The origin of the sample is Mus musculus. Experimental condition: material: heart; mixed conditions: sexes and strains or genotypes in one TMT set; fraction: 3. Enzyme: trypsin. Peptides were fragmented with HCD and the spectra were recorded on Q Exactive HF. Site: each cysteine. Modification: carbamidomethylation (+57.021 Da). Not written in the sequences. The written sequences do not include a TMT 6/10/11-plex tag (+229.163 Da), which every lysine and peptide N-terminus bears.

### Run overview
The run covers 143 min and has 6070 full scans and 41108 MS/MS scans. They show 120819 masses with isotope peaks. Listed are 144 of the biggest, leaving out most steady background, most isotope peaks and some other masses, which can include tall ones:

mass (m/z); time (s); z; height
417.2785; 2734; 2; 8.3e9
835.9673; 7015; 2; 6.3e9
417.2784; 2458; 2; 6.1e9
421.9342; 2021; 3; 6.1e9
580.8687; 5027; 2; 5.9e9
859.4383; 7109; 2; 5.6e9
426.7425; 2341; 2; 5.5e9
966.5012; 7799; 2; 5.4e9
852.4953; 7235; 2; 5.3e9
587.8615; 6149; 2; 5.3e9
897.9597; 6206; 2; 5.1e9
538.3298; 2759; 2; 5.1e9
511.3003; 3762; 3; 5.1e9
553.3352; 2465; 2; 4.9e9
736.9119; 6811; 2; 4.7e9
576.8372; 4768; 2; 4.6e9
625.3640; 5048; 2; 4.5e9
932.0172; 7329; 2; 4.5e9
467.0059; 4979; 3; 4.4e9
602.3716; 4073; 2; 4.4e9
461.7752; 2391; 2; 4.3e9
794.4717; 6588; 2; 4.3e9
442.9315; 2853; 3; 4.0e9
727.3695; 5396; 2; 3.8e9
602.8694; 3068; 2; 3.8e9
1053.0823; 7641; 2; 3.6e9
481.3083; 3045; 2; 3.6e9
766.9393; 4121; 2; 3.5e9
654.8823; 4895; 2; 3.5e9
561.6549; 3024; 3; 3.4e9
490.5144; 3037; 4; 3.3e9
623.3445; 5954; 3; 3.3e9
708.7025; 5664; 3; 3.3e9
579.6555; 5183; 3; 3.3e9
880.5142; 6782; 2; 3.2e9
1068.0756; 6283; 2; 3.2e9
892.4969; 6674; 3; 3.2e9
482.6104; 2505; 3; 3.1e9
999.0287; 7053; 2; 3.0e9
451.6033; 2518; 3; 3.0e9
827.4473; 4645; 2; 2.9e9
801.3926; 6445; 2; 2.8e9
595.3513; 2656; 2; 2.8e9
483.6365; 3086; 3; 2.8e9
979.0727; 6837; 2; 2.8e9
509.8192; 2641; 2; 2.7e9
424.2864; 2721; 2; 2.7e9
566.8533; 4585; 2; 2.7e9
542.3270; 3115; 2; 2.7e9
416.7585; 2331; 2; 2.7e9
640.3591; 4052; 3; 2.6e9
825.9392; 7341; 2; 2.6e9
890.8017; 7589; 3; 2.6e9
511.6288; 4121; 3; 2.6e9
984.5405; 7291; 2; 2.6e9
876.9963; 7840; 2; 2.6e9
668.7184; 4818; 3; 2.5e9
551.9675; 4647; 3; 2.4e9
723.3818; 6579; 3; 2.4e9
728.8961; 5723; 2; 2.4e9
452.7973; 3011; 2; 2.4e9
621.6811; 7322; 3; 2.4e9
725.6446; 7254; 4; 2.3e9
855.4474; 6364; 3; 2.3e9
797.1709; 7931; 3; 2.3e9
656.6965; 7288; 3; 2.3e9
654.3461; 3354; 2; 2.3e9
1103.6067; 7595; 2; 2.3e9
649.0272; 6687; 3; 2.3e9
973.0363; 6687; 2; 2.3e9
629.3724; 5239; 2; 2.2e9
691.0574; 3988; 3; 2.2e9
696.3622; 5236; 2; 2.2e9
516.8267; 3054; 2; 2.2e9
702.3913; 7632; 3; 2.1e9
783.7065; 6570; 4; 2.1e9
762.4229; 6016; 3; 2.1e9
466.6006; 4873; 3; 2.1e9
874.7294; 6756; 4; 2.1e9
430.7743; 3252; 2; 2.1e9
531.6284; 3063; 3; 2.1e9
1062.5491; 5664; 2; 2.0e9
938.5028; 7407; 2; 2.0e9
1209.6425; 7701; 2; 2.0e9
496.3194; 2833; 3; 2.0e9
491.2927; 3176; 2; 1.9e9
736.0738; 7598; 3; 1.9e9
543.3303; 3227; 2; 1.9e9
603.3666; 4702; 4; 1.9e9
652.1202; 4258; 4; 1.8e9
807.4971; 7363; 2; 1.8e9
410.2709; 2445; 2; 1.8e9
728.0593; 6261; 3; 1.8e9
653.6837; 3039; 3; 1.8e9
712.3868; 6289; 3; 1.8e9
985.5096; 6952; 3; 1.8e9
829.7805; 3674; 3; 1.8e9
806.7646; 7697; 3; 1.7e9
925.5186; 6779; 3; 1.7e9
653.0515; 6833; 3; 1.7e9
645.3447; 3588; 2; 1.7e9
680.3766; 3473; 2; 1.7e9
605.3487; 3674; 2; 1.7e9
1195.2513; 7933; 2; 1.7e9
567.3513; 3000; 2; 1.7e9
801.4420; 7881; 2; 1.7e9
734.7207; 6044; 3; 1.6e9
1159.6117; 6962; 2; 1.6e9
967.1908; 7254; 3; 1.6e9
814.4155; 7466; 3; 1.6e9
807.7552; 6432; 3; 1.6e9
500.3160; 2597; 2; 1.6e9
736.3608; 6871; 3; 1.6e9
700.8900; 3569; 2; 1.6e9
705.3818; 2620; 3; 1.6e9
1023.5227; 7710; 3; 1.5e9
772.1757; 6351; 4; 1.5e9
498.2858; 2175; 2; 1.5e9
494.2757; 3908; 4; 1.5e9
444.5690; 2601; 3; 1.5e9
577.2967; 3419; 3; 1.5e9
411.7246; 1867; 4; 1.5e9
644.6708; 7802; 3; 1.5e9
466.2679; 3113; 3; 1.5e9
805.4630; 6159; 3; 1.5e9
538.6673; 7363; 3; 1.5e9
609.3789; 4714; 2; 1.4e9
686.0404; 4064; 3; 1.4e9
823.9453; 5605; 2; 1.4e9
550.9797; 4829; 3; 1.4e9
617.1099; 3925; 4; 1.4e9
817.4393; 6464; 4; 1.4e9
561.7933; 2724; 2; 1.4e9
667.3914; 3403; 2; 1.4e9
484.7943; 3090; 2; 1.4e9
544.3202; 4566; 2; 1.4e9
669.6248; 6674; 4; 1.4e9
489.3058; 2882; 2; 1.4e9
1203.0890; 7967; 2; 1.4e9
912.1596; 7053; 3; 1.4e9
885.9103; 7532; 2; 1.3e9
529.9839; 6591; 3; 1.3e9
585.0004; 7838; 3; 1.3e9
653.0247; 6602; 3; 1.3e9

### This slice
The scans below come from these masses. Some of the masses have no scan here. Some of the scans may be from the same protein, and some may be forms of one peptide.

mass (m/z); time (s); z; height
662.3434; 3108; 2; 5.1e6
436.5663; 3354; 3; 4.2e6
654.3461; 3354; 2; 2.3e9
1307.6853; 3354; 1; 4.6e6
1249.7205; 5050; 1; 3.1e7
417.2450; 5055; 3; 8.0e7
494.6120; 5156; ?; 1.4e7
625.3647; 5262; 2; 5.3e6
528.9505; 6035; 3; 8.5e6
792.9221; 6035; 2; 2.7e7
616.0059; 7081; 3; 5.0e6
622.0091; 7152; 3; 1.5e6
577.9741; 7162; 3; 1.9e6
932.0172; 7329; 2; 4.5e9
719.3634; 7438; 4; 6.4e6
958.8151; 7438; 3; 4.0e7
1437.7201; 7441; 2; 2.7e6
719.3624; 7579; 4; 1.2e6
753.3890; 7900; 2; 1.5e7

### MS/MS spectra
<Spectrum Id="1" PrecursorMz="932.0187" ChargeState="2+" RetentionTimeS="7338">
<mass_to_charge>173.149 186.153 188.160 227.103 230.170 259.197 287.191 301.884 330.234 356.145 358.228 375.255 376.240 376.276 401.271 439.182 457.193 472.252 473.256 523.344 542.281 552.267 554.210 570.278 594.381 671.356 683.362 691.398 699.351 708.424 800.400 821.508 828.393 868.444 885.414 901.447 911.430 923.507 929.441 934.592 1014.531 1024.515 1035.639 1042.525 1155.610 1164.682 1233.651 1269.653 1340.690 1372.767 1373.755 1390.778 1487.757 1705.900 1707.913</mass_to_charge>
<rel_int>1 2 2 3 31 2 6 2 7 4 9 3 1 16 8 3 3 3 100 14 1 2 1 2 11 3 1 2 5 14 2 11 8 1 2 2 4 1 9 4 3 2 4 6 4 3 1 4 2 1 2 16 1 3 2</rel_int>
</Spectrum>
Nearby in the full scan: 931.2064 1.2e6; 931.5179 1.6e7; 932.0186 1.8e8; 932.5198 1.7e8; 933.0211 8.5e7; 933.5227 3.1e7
Leading candidate: GADPEETILNAFK [99%]
From: Myosin regulatory light chain 2, ventricular/cardiac muscle isoform (Myl2, P51667)
Identified fragments:
  376.276 y1
  523.344 y2
  594.381 y3
  708.424 y4
  821.508 y5
  934.592 y6
  1035.639 y7
  1164.682 y8
  1390.778 y10
  287.191 b1
  358.228 b2
  473.256 b3
  699.351 b5
  828.393 b6
  929.441 b7
  1042.525 b8
  1155.610 b9
  1269.653 b10
  1340.690 b11
  1487.757 b12
  691.398 y4-NH3
  1372.767 y10-H2O
  1373.755 y10-NH3
  911.430 b7-H2O
  1024.515 b8-H2O
  259.197 a1
  330.234 a2
  671.356 a5
  800.400 a6
  901.447 a7
  1014.531 a8
  923.507 precursor-NH3 2+
  227.103 internal PE
  356.145 internal PEE
  457.193 internal PEET
  570.278 internal PEETI
  683.362 internal PEETIL
  230.170 tag ion

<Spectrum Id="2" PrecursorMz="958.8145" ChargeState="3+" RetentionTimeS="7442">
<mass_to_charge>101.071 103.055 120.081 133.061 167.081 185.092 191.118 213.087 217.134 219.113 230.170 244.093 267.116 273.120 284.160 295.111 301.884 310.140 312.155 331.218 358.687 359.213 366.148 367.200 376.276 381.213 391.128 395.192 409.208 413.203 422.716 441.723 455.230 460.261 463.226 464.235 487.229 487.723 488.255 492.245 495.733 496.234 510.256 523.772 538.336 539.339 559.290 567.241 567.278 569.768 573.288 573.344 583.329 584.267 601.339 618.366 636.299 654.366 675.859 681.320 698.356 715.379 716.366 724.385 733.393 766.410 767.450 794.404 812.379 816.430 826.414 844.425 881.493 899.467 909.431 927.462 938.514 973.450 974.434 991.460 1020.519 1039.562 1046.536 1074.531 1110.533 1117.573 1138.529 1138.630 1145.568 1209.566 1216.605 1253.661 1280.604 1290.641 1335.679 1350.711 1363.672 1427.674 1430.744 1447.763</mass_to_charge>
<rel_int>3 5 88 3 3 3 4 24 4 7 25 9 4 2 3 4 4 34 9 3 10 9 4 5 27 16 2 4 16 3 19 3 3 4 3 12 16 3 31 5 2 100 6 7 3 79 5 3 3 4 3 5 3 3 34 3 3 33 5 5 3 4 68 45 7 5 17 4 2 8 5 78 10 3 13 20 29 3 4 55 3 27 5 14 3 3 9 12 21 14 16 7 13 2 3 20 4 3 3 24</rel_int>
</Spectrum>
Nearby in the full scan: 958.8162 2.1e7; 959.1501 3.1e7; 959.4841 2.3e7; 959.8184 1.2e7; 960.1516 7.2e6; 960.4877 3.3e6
Leading candidate: EEIDQM[+15.9949]FAAFPPDVTGNLDYK [99%]
From: Myosin regulatory light chain 2, ventricular/cardiac muscle isoform (Myl2, P51667)
Identified fragments:
  376.276 y1
  539.339 y2
  654.366 y3
  767.450 y4
  881.493 y5
  938.514 y6
  1039.562 y7
  1138.630 y8
  1253.661 y9
  1350.711 y10
  675.859 y10 2+
  1447.763 y11
  724.385 y11 2+
  359.213 b1
  488.255 b2
  601.339 b3
  716.366 b4
  844.425 b5
  991.460 b6
  1138.529 b7
  1209.566 b8
  1280.604 b9
  1427.674 b10
  1430.744 y11-NH3
  715.379 y11-H2O 2+
  583.329 b3-H2O
  698.356 b4-H2O
  826.414 b5-H2O
  927.462 b6-CH4SO
  973.450 b6-H2O
  974.434 b6-NH3
  1074.531 b7-CH4SO
  1145.568 b8-CH4SO
  1216.605 b9-CH4SO
  1363.672 b10-CH4SO
  331.218 a1
  460.261 a2
  573.344 a3
  816.430 a5
  1110.533 a7
  185.092 internal PD-CO
  191.118 internal FA-CO
  213.087 internal PD
  219.113 internal FA
  244.093 internal DQ
  267.116 internal M[+15.9949]F-CO
  273.120 internal TGN
  295.111 internal M[+15.9949]F
  310.140 internal PPD
  312.155 internal PDV
  366.148 internal M[+15.9949]FA
  391.128 internal DQM[+15.9949]
  409.208 internal PPDV
  413.203 internal PDVT
  510.256 internal PPDVT
  567.278 internal PPDVTG
  584.267 internal PDVTGN
  101.071 imm Q
  120.081 imm F
  230.170 tag ion

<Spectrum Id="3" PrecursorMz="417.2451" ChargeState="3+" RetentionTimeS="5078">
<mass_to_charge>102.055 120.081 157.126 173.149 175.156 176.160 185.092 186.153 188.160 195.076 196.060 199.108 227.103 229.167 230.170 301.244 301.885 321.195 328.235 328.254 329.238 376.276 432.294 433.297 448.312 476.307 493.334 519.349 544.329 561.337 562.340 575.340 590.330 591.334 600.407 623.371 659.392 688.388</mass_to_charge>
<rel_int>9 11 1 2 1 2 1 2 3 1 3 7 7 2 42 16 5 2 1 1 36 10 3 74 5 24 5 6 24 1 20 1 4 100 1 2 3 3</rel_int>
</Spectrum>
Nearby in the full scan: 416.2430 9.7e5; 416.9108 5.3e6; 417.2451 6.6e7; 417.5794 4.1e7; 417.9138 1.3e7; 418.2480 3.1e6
Leading candidate: VFDPEGK [99%]
From: Myosin regulatory light chain 2, ventricular/cardiac muscle isoform (Myl2, P51667)
Identified fragments:
  376.276 y1
  433.297 y2
  562.340 y3
  659.392 y4
  329.238 b1
  476.307 b2
  591.334 b3
  688.388 b4
  544.329 y3-H2O
  321.195 y4-H2O 2+
  301.244 a1
  448.312 a2
  199.108 internal PE-CO
  227.103 internal PE
  102.055 imm E
  120.081 imm F
  230.170 tag ion

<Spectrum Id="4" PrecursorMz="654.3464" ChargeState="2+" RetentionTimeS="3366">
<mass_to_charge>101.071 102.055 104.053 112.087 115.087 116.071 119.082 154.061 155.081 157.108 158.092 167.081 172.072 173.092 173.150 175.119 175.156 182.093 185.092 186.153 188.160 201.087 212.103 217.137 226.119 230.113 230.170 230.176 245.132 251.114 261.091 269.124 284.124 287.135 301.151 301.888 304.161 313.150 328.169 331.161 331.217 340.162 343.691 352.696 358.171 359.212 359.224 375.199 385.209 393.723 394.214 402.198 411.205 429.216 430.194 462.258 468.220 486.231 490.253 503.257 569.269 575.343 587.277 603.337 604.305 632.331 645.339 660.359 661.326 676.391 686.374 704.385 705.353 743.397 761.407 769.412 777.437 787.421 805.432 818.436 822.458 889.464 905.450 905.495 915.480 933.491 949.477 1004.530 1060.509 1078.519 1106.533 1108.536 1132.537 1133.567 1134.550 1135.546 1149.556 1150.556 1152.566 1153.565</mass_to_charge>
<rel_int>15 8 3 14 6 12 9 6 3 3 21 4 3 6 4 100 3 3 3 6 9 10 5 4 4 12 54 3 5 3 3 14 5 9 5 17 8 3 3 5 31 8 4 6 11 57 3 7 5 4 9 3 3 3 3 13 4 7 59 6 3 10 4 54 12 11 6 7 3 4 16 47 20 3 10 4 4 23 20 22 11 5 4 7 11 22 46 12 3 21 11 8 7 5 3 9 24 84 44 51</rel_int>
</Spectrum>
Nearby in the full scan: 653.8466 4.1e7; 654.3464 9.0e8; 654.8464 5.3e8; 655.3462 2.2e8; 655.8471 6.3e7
Leading candidate: EMLTTQAER [99%]
From: Myosin regulatory light chain 2, ventricular/cardiac muscle isoform (Myl2, P51667)
Identified fragments:
  175.119 y1
  304.161 y2
  375.199 y3
  503.257 y4
  604.305 y5
  705.353 y6
  818.436 y7
  949.477 y8
  359.212 b1
  490.253 b2
  603.337 b3
  704.385 b4
  805.432 b5
  933.491 b6
  1004.530 b7
  1133.567 b8
  157.108 y1-H2O
  158.092 y1-NH3
  287.135 y2-NH3
  358.171 y3-NH3
  486.231 y4-NH3
  587.277 y5-NH3
  686.374 b4-H2O
  787.421 b5-H2O
  915.480 b6-H2O
  331.217 a1
  462.258 a2
  575.343 a3
  676.391 a4
  777.437 a5
  905.495 a6
  645.339 precursor-H2O 2+
  173.092 internal AE-CO
  201.087 internal AE
  212.103 internal TQ-H2O
  217.137 internal ML-CO
  230.113 internal TQ
  245.132 internal ML
  301.151 internal TQA
  313.150 internal TTQ-H2O
  331.161 internal TTQ
  402.198 internal TTQA
  430.194 internal TQAE
  101.071 imm Q
  102.055 imm E
  104.053 imm M
  112.087 imm R-NH3
  230.170 tag ion

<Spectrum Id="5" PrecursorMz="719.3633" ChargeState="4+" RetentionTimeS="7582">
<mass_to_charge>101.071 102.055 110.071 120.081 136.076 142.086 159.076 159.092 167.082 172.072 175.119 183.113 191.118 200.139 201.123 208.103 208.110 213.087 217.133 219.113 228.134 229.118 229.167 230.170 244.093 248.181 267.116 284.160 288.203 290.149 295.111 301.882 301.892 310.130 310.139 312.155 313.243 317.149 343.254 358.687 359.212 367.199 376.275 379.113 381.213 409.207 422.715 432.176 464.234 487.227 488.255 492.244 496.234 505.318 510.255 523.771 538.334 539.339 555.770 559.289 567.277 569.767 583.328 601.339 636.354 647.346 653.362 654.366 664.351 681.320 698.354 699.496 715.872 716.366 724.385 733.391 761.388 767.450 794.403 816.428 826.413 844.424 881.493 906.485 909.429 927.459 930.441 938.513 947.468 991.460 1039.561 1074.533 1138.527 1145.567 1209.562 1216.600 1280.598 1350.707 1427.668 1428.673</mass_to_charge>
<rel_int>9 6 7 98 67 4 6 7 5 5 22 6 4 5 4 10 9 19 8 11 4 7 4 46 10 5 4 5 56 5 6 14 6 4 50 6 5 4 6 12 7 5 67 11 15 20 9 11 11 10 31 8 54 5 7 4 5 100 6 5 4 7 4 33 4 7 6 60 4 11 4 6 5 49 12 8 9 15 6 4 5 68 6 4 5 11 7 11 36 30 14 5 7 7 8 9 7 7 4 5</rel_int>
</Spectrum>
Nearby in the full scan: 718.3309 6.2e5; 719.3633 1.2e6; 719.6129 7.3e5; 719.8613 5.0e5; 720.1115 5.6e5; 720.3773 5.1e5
The same neutral mass as scan 2, in a different charge state, but 2 min later. Shared peaks include that scan's y2, y3, y4, y5, y6, y7, y10 and y11 2+.
Leading candidate: EEIDQM[+15.9949]FAAFPPDVTGNLDYK [99%]
From: Myosin regulatory light chain 2, ventricular/cardiac muscle isoform (Myl2, P51667)
Identified fragments:
  376.275 y1
  539.339 y2
  654.366 y3
  767.450 y4
  881.493 y5
  938.513 y6
  1039.561 y7
  1350.707 y10
  724.385 y11 2+
  359.212 b1
  488.255 b2
  601.339 b3
  716.366 b4
  844.424 b5
  991.460 b6
  1138.527 b7
  1209.562 b8
  1280.598 b9
  1427.668 b10
  636.354 y3-H2O
  715.872 y11-NH3 2+
  583.328 b3-H2O
  698.354 b4-H2O
  826.413 b5-H2O
  927.459 b6-CH4SO
  1074.533 b7-CH4SO
  1145.567 b8-CH4SO
  1216.600 b9-CH4SO
  816.428 a5
  159.076 internal TG
  172.072 internal GN
  183.113 internal VT-H2O
  191.118 internal FA-CO
  200.139 internal NL-CO
  201.123 internal VT
  213.087 internal PD
  219.113 internal FA
  228.134 internal NL
  229.118 internal ID
  244.093 internal DQ
  267.116 internal M[+15.9949]F-CO
  290.149 internal FAA
  295.111 internal M[+15.9949]F
  310.139 internal PPD
  312.155 internal PDV
  409.207 internal PPDV
  510.255 internal PPDVT
  567.277 internal PPDVTG
  101.071 imm Q
  102.055 imm E
  120.081 imm F
  136.076 imm Y
  230.170 tag ion
  1428.673 b10 isotope

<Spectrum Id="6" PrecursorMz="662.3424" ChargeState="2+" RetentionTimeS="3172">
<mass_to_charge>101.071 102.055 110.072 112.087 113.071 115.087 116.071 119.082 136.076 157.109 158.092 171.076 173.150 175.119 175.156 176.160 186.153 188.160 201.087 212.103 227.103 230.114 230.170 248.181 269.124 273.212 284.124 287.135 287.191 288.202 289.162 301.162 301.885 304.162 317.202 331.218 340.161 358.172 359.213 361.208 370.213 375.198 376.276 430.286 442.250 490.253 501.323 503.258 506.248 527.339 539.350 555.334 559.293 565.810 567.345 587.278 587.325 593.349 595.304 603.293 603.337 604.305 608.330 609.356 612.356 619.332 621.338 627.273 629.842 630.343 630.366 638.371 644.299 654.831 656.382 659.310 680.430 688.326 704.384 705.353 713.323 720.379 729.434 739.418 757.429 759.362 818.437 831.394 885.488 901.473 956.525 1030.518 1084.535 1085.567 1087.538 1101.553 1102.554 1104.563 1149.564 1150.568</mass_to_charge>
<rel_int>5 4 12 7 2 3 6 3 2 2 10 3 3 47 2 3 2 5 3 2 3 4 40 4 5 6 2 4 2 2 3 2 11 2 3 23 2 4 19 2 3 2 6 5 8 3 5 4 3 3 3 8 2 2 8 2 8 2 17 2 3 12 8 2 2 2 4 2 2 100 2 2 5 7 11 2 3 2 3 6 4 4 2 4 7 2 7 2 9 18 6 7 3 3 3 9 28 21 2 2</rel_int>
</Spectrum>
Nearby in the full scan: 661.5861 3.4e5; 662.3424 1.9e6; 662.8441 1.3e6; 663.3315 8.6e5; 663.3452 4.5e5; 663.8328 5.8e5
Relative to scan 4, the neutral mass is about 15.99 Da heavier. The peaks in common include scan 4's b1, y1, y2, y3, y4, y5, y6 and y7. Shifted by that mass: that scan's b2 to 506.248, b3 to 619.332, b4 to 720.379, b8 to 1149.564.
Leading candidate: EM[+15.9949]LTTQAER [99%]
From: Myosin regulatory light chain 2, ventricular/cardiac muscle isoform (Myl2, P51667)
Identified fragments:
  175.119 y1
  304.162 y2
  375.198 y3
  503.258 y4
  604.305 y5
  705.353 y6
  818.437 y7
  359.213 b1
  506.248 b2
  619.332 b3
  720.379 b4
  1149.564 b8
  157.109 y1-H2O
  158.092 y1-NH3
  287.135 y2-NH3
  358.172 y3-NH3
  587.278 y5-NH3
  688.326 y6-NH3
  901.473 y8-CH4SO
  442.250 b2-CH4SO
  555.334 b3-CH4SO
  656.382 b4-CH4SO
  757.429 b5-CH4SO
  885.488 b6-CH4SO
  956.525 b7-CH4SO
  1085.567 b8-CH4SO
  331.218 a1
  630.343 precursor-CH4SO 2+
  101.071 imm Q
  102.055 imm E
  112.087 imm R-NH3
  230.170 tag ion
  1150.568 b8 isotope

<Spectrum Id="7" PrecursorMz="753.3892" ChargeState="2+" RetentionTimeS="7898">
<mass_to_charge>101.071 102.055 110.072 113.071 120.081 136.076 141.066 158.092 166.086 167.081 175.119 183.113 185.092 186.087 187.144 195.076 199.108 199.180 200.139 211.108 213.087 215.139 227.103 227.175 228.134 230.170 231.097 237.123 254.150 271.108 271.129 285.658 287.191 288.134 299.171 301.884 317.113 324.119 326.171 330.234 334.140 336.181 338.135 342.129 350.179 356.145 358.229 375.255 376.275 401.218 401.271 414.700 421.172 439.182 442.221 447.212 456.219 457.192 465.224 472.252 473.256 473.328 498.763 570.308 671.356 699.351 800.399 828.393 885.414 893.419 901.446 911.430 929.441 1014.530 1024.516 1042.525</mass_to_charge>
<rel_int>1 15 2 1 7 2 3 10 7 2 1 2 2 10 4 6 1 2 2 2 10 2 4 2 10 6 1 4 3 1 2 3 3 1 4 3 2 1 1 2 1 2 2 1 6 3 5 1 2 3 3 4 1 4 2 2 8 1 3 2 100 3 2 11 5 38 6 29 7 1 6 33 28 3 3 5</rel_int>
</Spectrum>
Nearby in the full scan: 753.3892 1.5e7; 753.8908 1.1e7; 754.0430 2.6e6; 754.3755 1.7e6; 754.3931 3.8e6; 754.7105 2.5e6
Against scan 1, the neutral mass is about 357.26 Da lighter. Shared peaks include that scan's b1, b2, b3, b5, b6, b7 and b8. Moved by the same mass: scan 1's y2 to 166.086 (y1 here), y3 to 237.123 (y2 here).
Leading candidate: GADPEETILNAF [99%]
From: Myosin regulatory light chain 2, ventricular/cardiac muscle isoform (Myl2, P51667)
Identified fragments:
  166.086 y1
  237.123 y2
  287.191 b1
  358.229 b2
  473.256 b3
  570.308 b4
  699.351 b5
  828.393 b6
  929.441 b7
  1042.525 b8
  334.140 y3-NH3
  911.430 b7-H2O
  1024.516 b8-H2O
  330.234 a2
  671.356 a5
  800.399 a6
  901.446 a7
  1014.530 a8
  158.092 internal NA-CO
  185.092 internal DP-CO
  186.087 internal NA
  187.144 internal TI-CO
  199.108 internal PE-CO
  199.180 internal IL-CO
  200.139 internal LN-CO
  213.087 internal DP
  215.139 internal TI
  227.103 internal PE
  227.175 internal IL
  228.134 internal LN
  231.097 internal ET
  299.171 internal LNA
  324.119 internal DPE-H2O
  338.135 internal PEE-H2O
  342.129 internal DPE
  356.145 internal PEE
  457.192 internal PEET
  102.055 imm E
  120.081 imm F
  230.170 tag ion

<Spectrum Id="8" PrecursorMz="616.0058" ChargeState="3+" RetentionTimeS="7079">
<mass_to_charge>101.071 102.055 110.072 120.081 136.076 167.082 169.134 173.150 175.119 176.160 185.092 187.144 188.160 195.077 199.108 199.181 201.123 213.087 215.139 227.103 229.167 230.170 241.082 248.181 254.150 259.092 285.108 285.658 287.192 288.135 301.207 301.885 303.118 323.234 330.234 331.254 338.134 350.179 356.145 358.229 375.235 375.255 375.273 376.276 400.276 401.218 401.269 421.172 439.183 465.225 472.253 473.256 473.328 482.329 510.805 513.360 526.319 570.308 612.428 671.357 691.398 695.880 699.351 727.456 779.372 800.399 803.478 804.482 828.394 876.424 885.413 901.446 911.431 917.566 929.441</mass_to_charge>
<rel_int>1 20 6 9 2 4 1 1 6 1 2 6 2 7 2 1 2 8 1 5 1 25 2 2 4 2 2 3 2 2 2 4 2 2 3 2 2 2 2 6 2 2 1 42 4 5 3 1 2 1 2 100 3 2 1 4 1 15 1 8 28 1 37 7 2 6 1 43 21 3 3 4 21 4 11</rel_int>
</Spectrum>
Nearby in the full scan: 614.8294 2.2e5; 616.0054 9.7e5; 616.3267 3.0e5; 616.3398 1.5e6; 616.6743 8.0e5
Against scan 1, this peptide measures about 17.03 Da lighter. The peaks in common include scan 1's b1, b2, b3, b5, b6, b7 and y1. Shifted by that mass: scan 1's y4 to 691.398, y5 to 804.482, y6 to 917.566.
Leading candidate: GADPEETILN[-17.0265]AFK [70%]
From: Myosin regulatory light chain 2, ventricular/cardiac muscle isoform (Myl2, P51667), if the peptide is right
Identified fragments:
  376.276 y1
  691.398 y4
  804.482 y5
  917.566 y6
  287.192 b1
  358.229 b2
  473.256 b3
  570.308 b4
  699.351 b5
  828.394 b6
  929.441 b7
  911.431 b7-H2O
  330.234 a2
  671.357 a5
  800.399 a6
  901.446 a7
  185.092 internal DP-CO
  187.144 internal TI-CO
  199.108 internal PE-CO
  213.087 internal DP
  215.139 internal TI
  227.103 internal PE
  241.082 internal EE-H2O
  259.092 internal EE
  338.134 internal PEE-H2O
  356.145 internal PEE
  102.055 imm E
  120.081 imm F
  230.170 tag ion

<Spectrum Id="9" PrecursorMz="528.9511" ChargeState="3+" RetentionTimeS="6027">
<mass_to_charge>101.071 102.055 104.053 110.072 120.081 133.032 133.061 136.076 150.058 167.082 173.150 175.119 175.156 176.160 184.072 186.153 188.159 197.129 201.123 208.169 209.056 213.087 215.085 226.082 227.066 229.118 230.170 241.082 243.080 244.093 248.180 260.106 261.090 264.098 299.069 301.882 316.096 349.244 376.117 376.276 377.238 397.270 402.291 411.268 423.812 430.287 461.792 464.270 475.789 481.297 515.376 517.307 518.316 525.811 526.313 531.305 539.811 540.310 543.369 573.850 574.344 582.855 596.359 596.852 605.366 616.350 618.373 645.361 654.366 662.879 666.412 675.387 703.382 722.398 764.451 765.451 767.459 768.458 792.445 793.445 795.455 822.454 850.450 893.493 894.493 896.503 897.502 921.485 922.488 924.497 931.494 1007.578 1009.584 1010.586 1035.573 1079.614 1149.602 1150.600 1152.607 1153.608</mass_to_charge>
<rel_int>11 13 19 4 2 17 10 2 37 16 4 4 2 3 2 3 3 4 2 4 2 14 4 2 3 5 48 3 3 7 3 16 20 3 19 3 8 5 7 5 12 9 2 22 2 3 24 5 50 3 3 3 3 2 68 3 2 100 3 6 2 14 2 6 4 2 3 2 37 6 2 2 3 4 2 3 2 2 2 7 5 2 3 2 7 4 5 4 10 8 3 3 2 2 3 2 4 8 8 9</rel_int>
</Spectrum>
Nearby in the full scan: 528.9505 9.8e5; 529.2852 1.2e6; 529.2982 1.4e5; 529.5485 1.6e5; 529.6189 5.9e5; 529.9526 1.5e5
Leading candidate: FSKEEIDQM [99%]
From: Myosin regulatory light chain 2, ventricular/cardiac muscle isoform (Myl2, P51667)
Identified fragments:
  150.058 y1
  377.238 b1
  464.270 b2
  411.268 b3 2+
  475.789 b4 2+
  1079.614 b5
  540.310 b5 2+
  596.852 b6 2+
  654.366 b7 2+
  260.106 y2-H2O
  261.090 y2-NH3
  376.117 y3-NH3
  531.305 b5-H2O 2+
  645.361 b7-H2O 2+
  349.244 a1
  616.350 internal KEE
  703.382 internal SKEE
  101.071 imm Q
  102.055 imm E
  104.053 imm M
  120.081 imm F
  230.170 tag ion

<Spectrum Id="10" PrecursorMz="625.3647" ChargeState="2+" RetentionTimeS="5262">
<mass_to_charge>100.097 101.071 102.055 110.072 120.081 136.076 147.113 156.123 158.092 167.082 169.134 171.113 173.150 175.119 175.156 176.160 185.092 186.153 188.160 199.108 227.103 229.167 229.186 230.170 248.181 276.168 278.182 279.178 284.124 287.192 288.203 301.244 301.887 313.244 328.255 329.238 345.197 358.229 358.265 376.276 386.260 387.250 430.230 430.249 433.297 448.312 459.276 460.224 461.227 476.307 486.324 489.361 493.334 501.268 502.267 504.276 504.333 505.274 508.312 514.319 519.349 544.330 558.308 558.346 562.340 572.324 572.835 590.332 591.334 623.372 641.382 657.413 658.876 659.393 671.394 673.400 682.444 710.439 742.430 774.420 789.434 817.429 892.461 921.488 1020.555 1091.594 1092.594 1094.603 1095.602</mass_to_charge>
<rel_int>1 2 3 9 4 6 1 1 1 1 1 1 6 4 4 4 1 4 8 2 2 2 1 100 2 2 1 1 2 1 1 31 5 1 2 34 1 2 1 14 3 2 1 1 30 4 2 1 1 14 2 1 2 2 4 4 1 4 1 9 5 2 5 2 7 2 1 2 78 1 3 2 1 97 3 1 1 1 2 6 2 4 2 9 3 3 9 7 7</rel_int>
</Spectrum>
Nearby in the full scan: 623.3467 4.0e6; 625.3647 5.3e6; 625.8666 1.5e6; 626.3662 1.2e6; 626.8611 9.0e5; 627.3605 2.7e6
Same neutral mass as scan 3, in a different charge state, but 3 min later. Recurring here: scan 3's b1, b2, b3, y1, y2, y3 and y4.
Leading candidate: VFDPEGK [99%]
From: Myosin regulatory light chain 2, ventricular/cardiac muscle isoform (Myl2, P51667)
Identified fragments:
  376.276 y1
  433.297 y2
  562.340 y3
  659.393 y4
  774.420 y5
  921.488 y6
  329.238 b1
  476.307 b2
  591.334 b3
  817.429 b5
  358.265 y1-H2O
  544.330 y3-H2O
  641.382 y4-H2O
  301.244 a1
  448.312 a2
  789.434 a5
  199.108 internal PE-CO
  227.103 internal PE
  284.124 internal PEG
  102.055 imm E
  120.081 imm F
  230.170 tag ion

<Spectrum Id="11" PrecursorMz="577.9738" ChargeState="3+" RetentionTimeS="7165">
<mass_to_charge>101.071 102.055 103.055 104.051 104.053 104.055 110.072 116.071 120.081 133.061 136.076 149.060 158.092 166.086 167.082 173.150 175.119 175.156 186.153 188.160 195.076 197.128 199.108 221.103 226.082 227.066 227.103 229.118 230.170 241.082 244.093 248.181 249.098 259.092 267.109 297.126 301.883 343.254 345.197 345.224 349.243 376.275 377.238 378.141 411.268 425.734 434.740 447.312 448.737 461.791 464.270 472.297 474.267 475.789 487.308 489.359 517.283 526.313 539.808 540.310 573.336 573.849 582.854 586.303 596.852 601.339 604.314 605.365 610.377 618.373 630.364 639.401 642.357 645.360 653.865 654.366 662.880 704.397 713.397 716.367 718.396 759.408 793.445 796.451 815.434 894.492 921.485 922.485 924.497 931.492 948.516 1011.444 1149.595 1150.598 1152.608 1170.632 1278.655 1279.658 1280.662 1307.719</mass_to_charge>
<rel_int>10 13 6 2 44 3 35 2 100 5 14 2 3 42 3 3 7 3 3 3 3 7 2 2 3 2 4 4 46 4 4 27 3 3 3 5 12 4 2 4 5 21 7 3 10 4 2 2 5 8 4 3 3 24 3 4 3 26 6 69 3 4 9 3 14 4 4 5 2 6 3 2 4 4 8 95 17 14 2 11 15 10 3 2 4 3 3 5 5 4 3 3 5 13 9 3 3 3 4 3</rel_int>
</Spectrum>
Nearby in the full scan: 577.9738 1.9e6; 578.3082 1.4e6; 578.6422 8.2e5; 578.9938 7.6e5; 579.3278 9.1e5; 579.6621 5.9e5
Compared with scan 9, the neutral mass is about 147.07 Da heavier. Recurring here: that scan's b1, b2, b3 2+, b4 2+, b5 2+, b6 2+ and b7 2+. Moved by the same mass: that scan's y1 to 297.126 (y2 here).
Leading candidate: FSKEEIDQMF [99%]
From: Myosin regulatory light chain 2, ventricular/cardiac muscle isoform (Myl2, P51667)
Identified fragments:
  166.086 y1
  297.126 y2
  377.238 b1
  464.270 b2
  411.268 b3 2+
  475.789 b4 2+
  540.310 b5 2+
  596.852 b6 2+
  1307.719 b7
  654.366 b7 2+
  718.396 b8 2+
  645.360 b7-H2O 2+
  349.243 a1
  229.118 internal ID
  241.082 internal EE-H2O
  244.093 internal DQ
  259.092 internal EE
  487.308 internal KE
  101.071 imm Q
  102.055 imm E
  104.053 imm M
  120.081 imm F
  230.170 tag ion

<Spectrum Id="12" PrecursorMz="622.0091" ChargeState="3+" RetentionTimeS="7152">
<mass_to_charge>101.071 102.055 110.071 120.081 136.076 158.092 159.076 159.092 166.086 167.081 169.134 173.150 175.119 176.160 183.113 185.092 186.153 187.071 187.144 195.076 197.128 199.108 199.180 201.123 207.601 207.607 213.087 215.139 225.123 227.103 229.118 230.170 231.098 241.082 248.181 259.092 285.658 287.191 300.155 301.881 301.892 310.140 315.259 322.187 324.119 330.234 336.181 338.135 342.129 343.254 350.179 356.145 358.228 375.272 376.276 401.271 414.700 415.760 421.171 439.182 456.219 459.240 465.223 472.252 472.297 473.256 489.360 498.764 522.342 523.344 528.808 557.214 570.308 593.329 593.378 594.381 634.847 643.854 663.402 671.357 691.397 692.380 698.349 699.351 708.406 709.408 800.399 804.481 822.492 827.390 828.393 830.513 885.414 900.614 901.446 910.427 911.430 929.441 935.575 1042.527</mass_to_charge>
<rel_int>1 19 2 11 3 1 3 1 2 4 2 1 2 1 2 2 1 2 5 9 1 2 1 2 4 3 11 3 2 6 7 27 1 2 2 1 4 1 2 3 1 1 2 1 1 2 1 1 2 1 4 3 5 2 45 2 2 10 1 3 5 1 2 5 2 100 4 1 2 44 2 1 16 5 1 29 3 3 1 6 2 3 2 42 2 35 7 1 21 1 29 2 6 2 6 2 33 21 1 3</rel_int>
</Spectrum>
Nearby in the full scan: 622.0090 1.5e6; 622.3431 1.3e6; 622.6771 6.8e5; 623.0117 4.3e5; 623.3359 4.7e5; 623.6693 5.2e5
Against scan 1, this peptide measures about 0.98 Da heavier. The peaks in common include that scan's b3, b5, b6, b7, b8, y1, y2 and y3. Shifted by that mass: that scan's y4 to 709.408, y5 to 822.492, y6 to 935.575.
Leading candidate: GADPEETILN[+0.9840]AFK [99%]
From: Myosin regulatory light chain 2, ventricular/cardiac muscle isoform (Myl2, P51667)
Identified fragments:
  376.276 y1
  523.344 y2
  594.381 y3
  709.408 y4
  822.492 y5
  935.575 y6
  287.191 b1
  358.228 b2
  473.256 b3
  570.308 b4
  699.351 b5
  828.393 b6
  929.441 b7
  1042.527 b8
  691.397 y4-H2O
  692.380 y4-NH3
  911.430 b7-H2O
  330.234 a2
  671.357 a5
  800.399 a6
  901.446 a7
  159.076 internal AD-CO
  185.092 internal DP-CO
  187.071 internal AD
  187.144 internal TI-CO
  197.128 internal TI-H2O
  199.108 internal PE-CO
  201.123 internal LN[+0.9840]-CO
  213.087 internal DP
  215.139 internal TI
  227.103 internal PE
  229.118 internal LN[+0.9840]
  231.098 internal ET
  241.082 internal EE-H2O
  259.092 internal EE
  300.155 internal LN[+0.9840]A
  324.119 internal DPE-H2O
  338.135 internal PEE-H2O
  342.129 internal DPE
  356.145 internal PEE
  102.055 imm E
  120.081 imm F
  230.170 tag ion

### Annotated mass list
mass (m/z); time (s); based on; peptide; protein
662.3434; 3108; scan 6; EM[+15.9949]LTTQAER; Myl2
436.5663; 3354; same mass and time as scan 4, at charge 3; EMLTTQAER; Myl2
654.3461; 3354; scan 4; EMLTTQAER; Myl2
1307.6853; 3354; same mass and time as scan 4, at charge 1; EMLTTQAER; Myl2
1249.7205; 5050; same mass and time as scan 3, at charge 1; VFDPEGK; Myl2
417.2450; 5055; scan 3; VFDPEGK; Myl2
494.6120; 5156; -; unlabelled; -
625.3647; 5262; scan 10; VFDPEGK; Myl2
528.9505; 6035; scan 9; FSKEEIDQM; Myl2
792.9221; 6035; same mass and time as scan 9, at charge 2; FSKEEIDQM; Myl2
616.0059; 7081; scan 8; GADPEETILN[-17.0265]AFK (uncertain); Myl2, if the peptide is right
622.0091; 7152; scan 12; GADPEETILN[+0.9840]AFK; Myl2
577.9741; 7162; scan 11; FSKEEIDQMF; Myl2
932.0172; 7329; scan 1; GADPEETILNAFK; Myl2
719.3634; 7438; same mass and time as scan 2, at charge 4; EEIDQM[+15.9949]FAAFPPDVTGNLDYK; Myl2
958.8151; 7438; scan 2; EEIDQM[+15.9949]FAAFPPDVTGNLDYK; Myl2
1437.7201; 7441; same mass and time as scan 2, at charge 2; EEIDQM[+15.9949]FAAFPPDVTGNLDYK; Myl2
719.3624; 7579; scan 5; EEIDQM[+15.9949]FAAFPPDVTGNLDYK; Myl2
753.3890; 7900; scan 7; GADPEETILNAF; Myl2

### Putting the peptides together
- Scans 1, 2, 3, 4, 5, 6, 7, 9, 10, 11 and 12: 7 peptides of Myosin regulatory light chain 2, ventricular/cardiac muscle isoform (Myl2, P51667). These scans cover residues 92-111 and 121-153 of its 166 residues. Scan 8 may belong here too.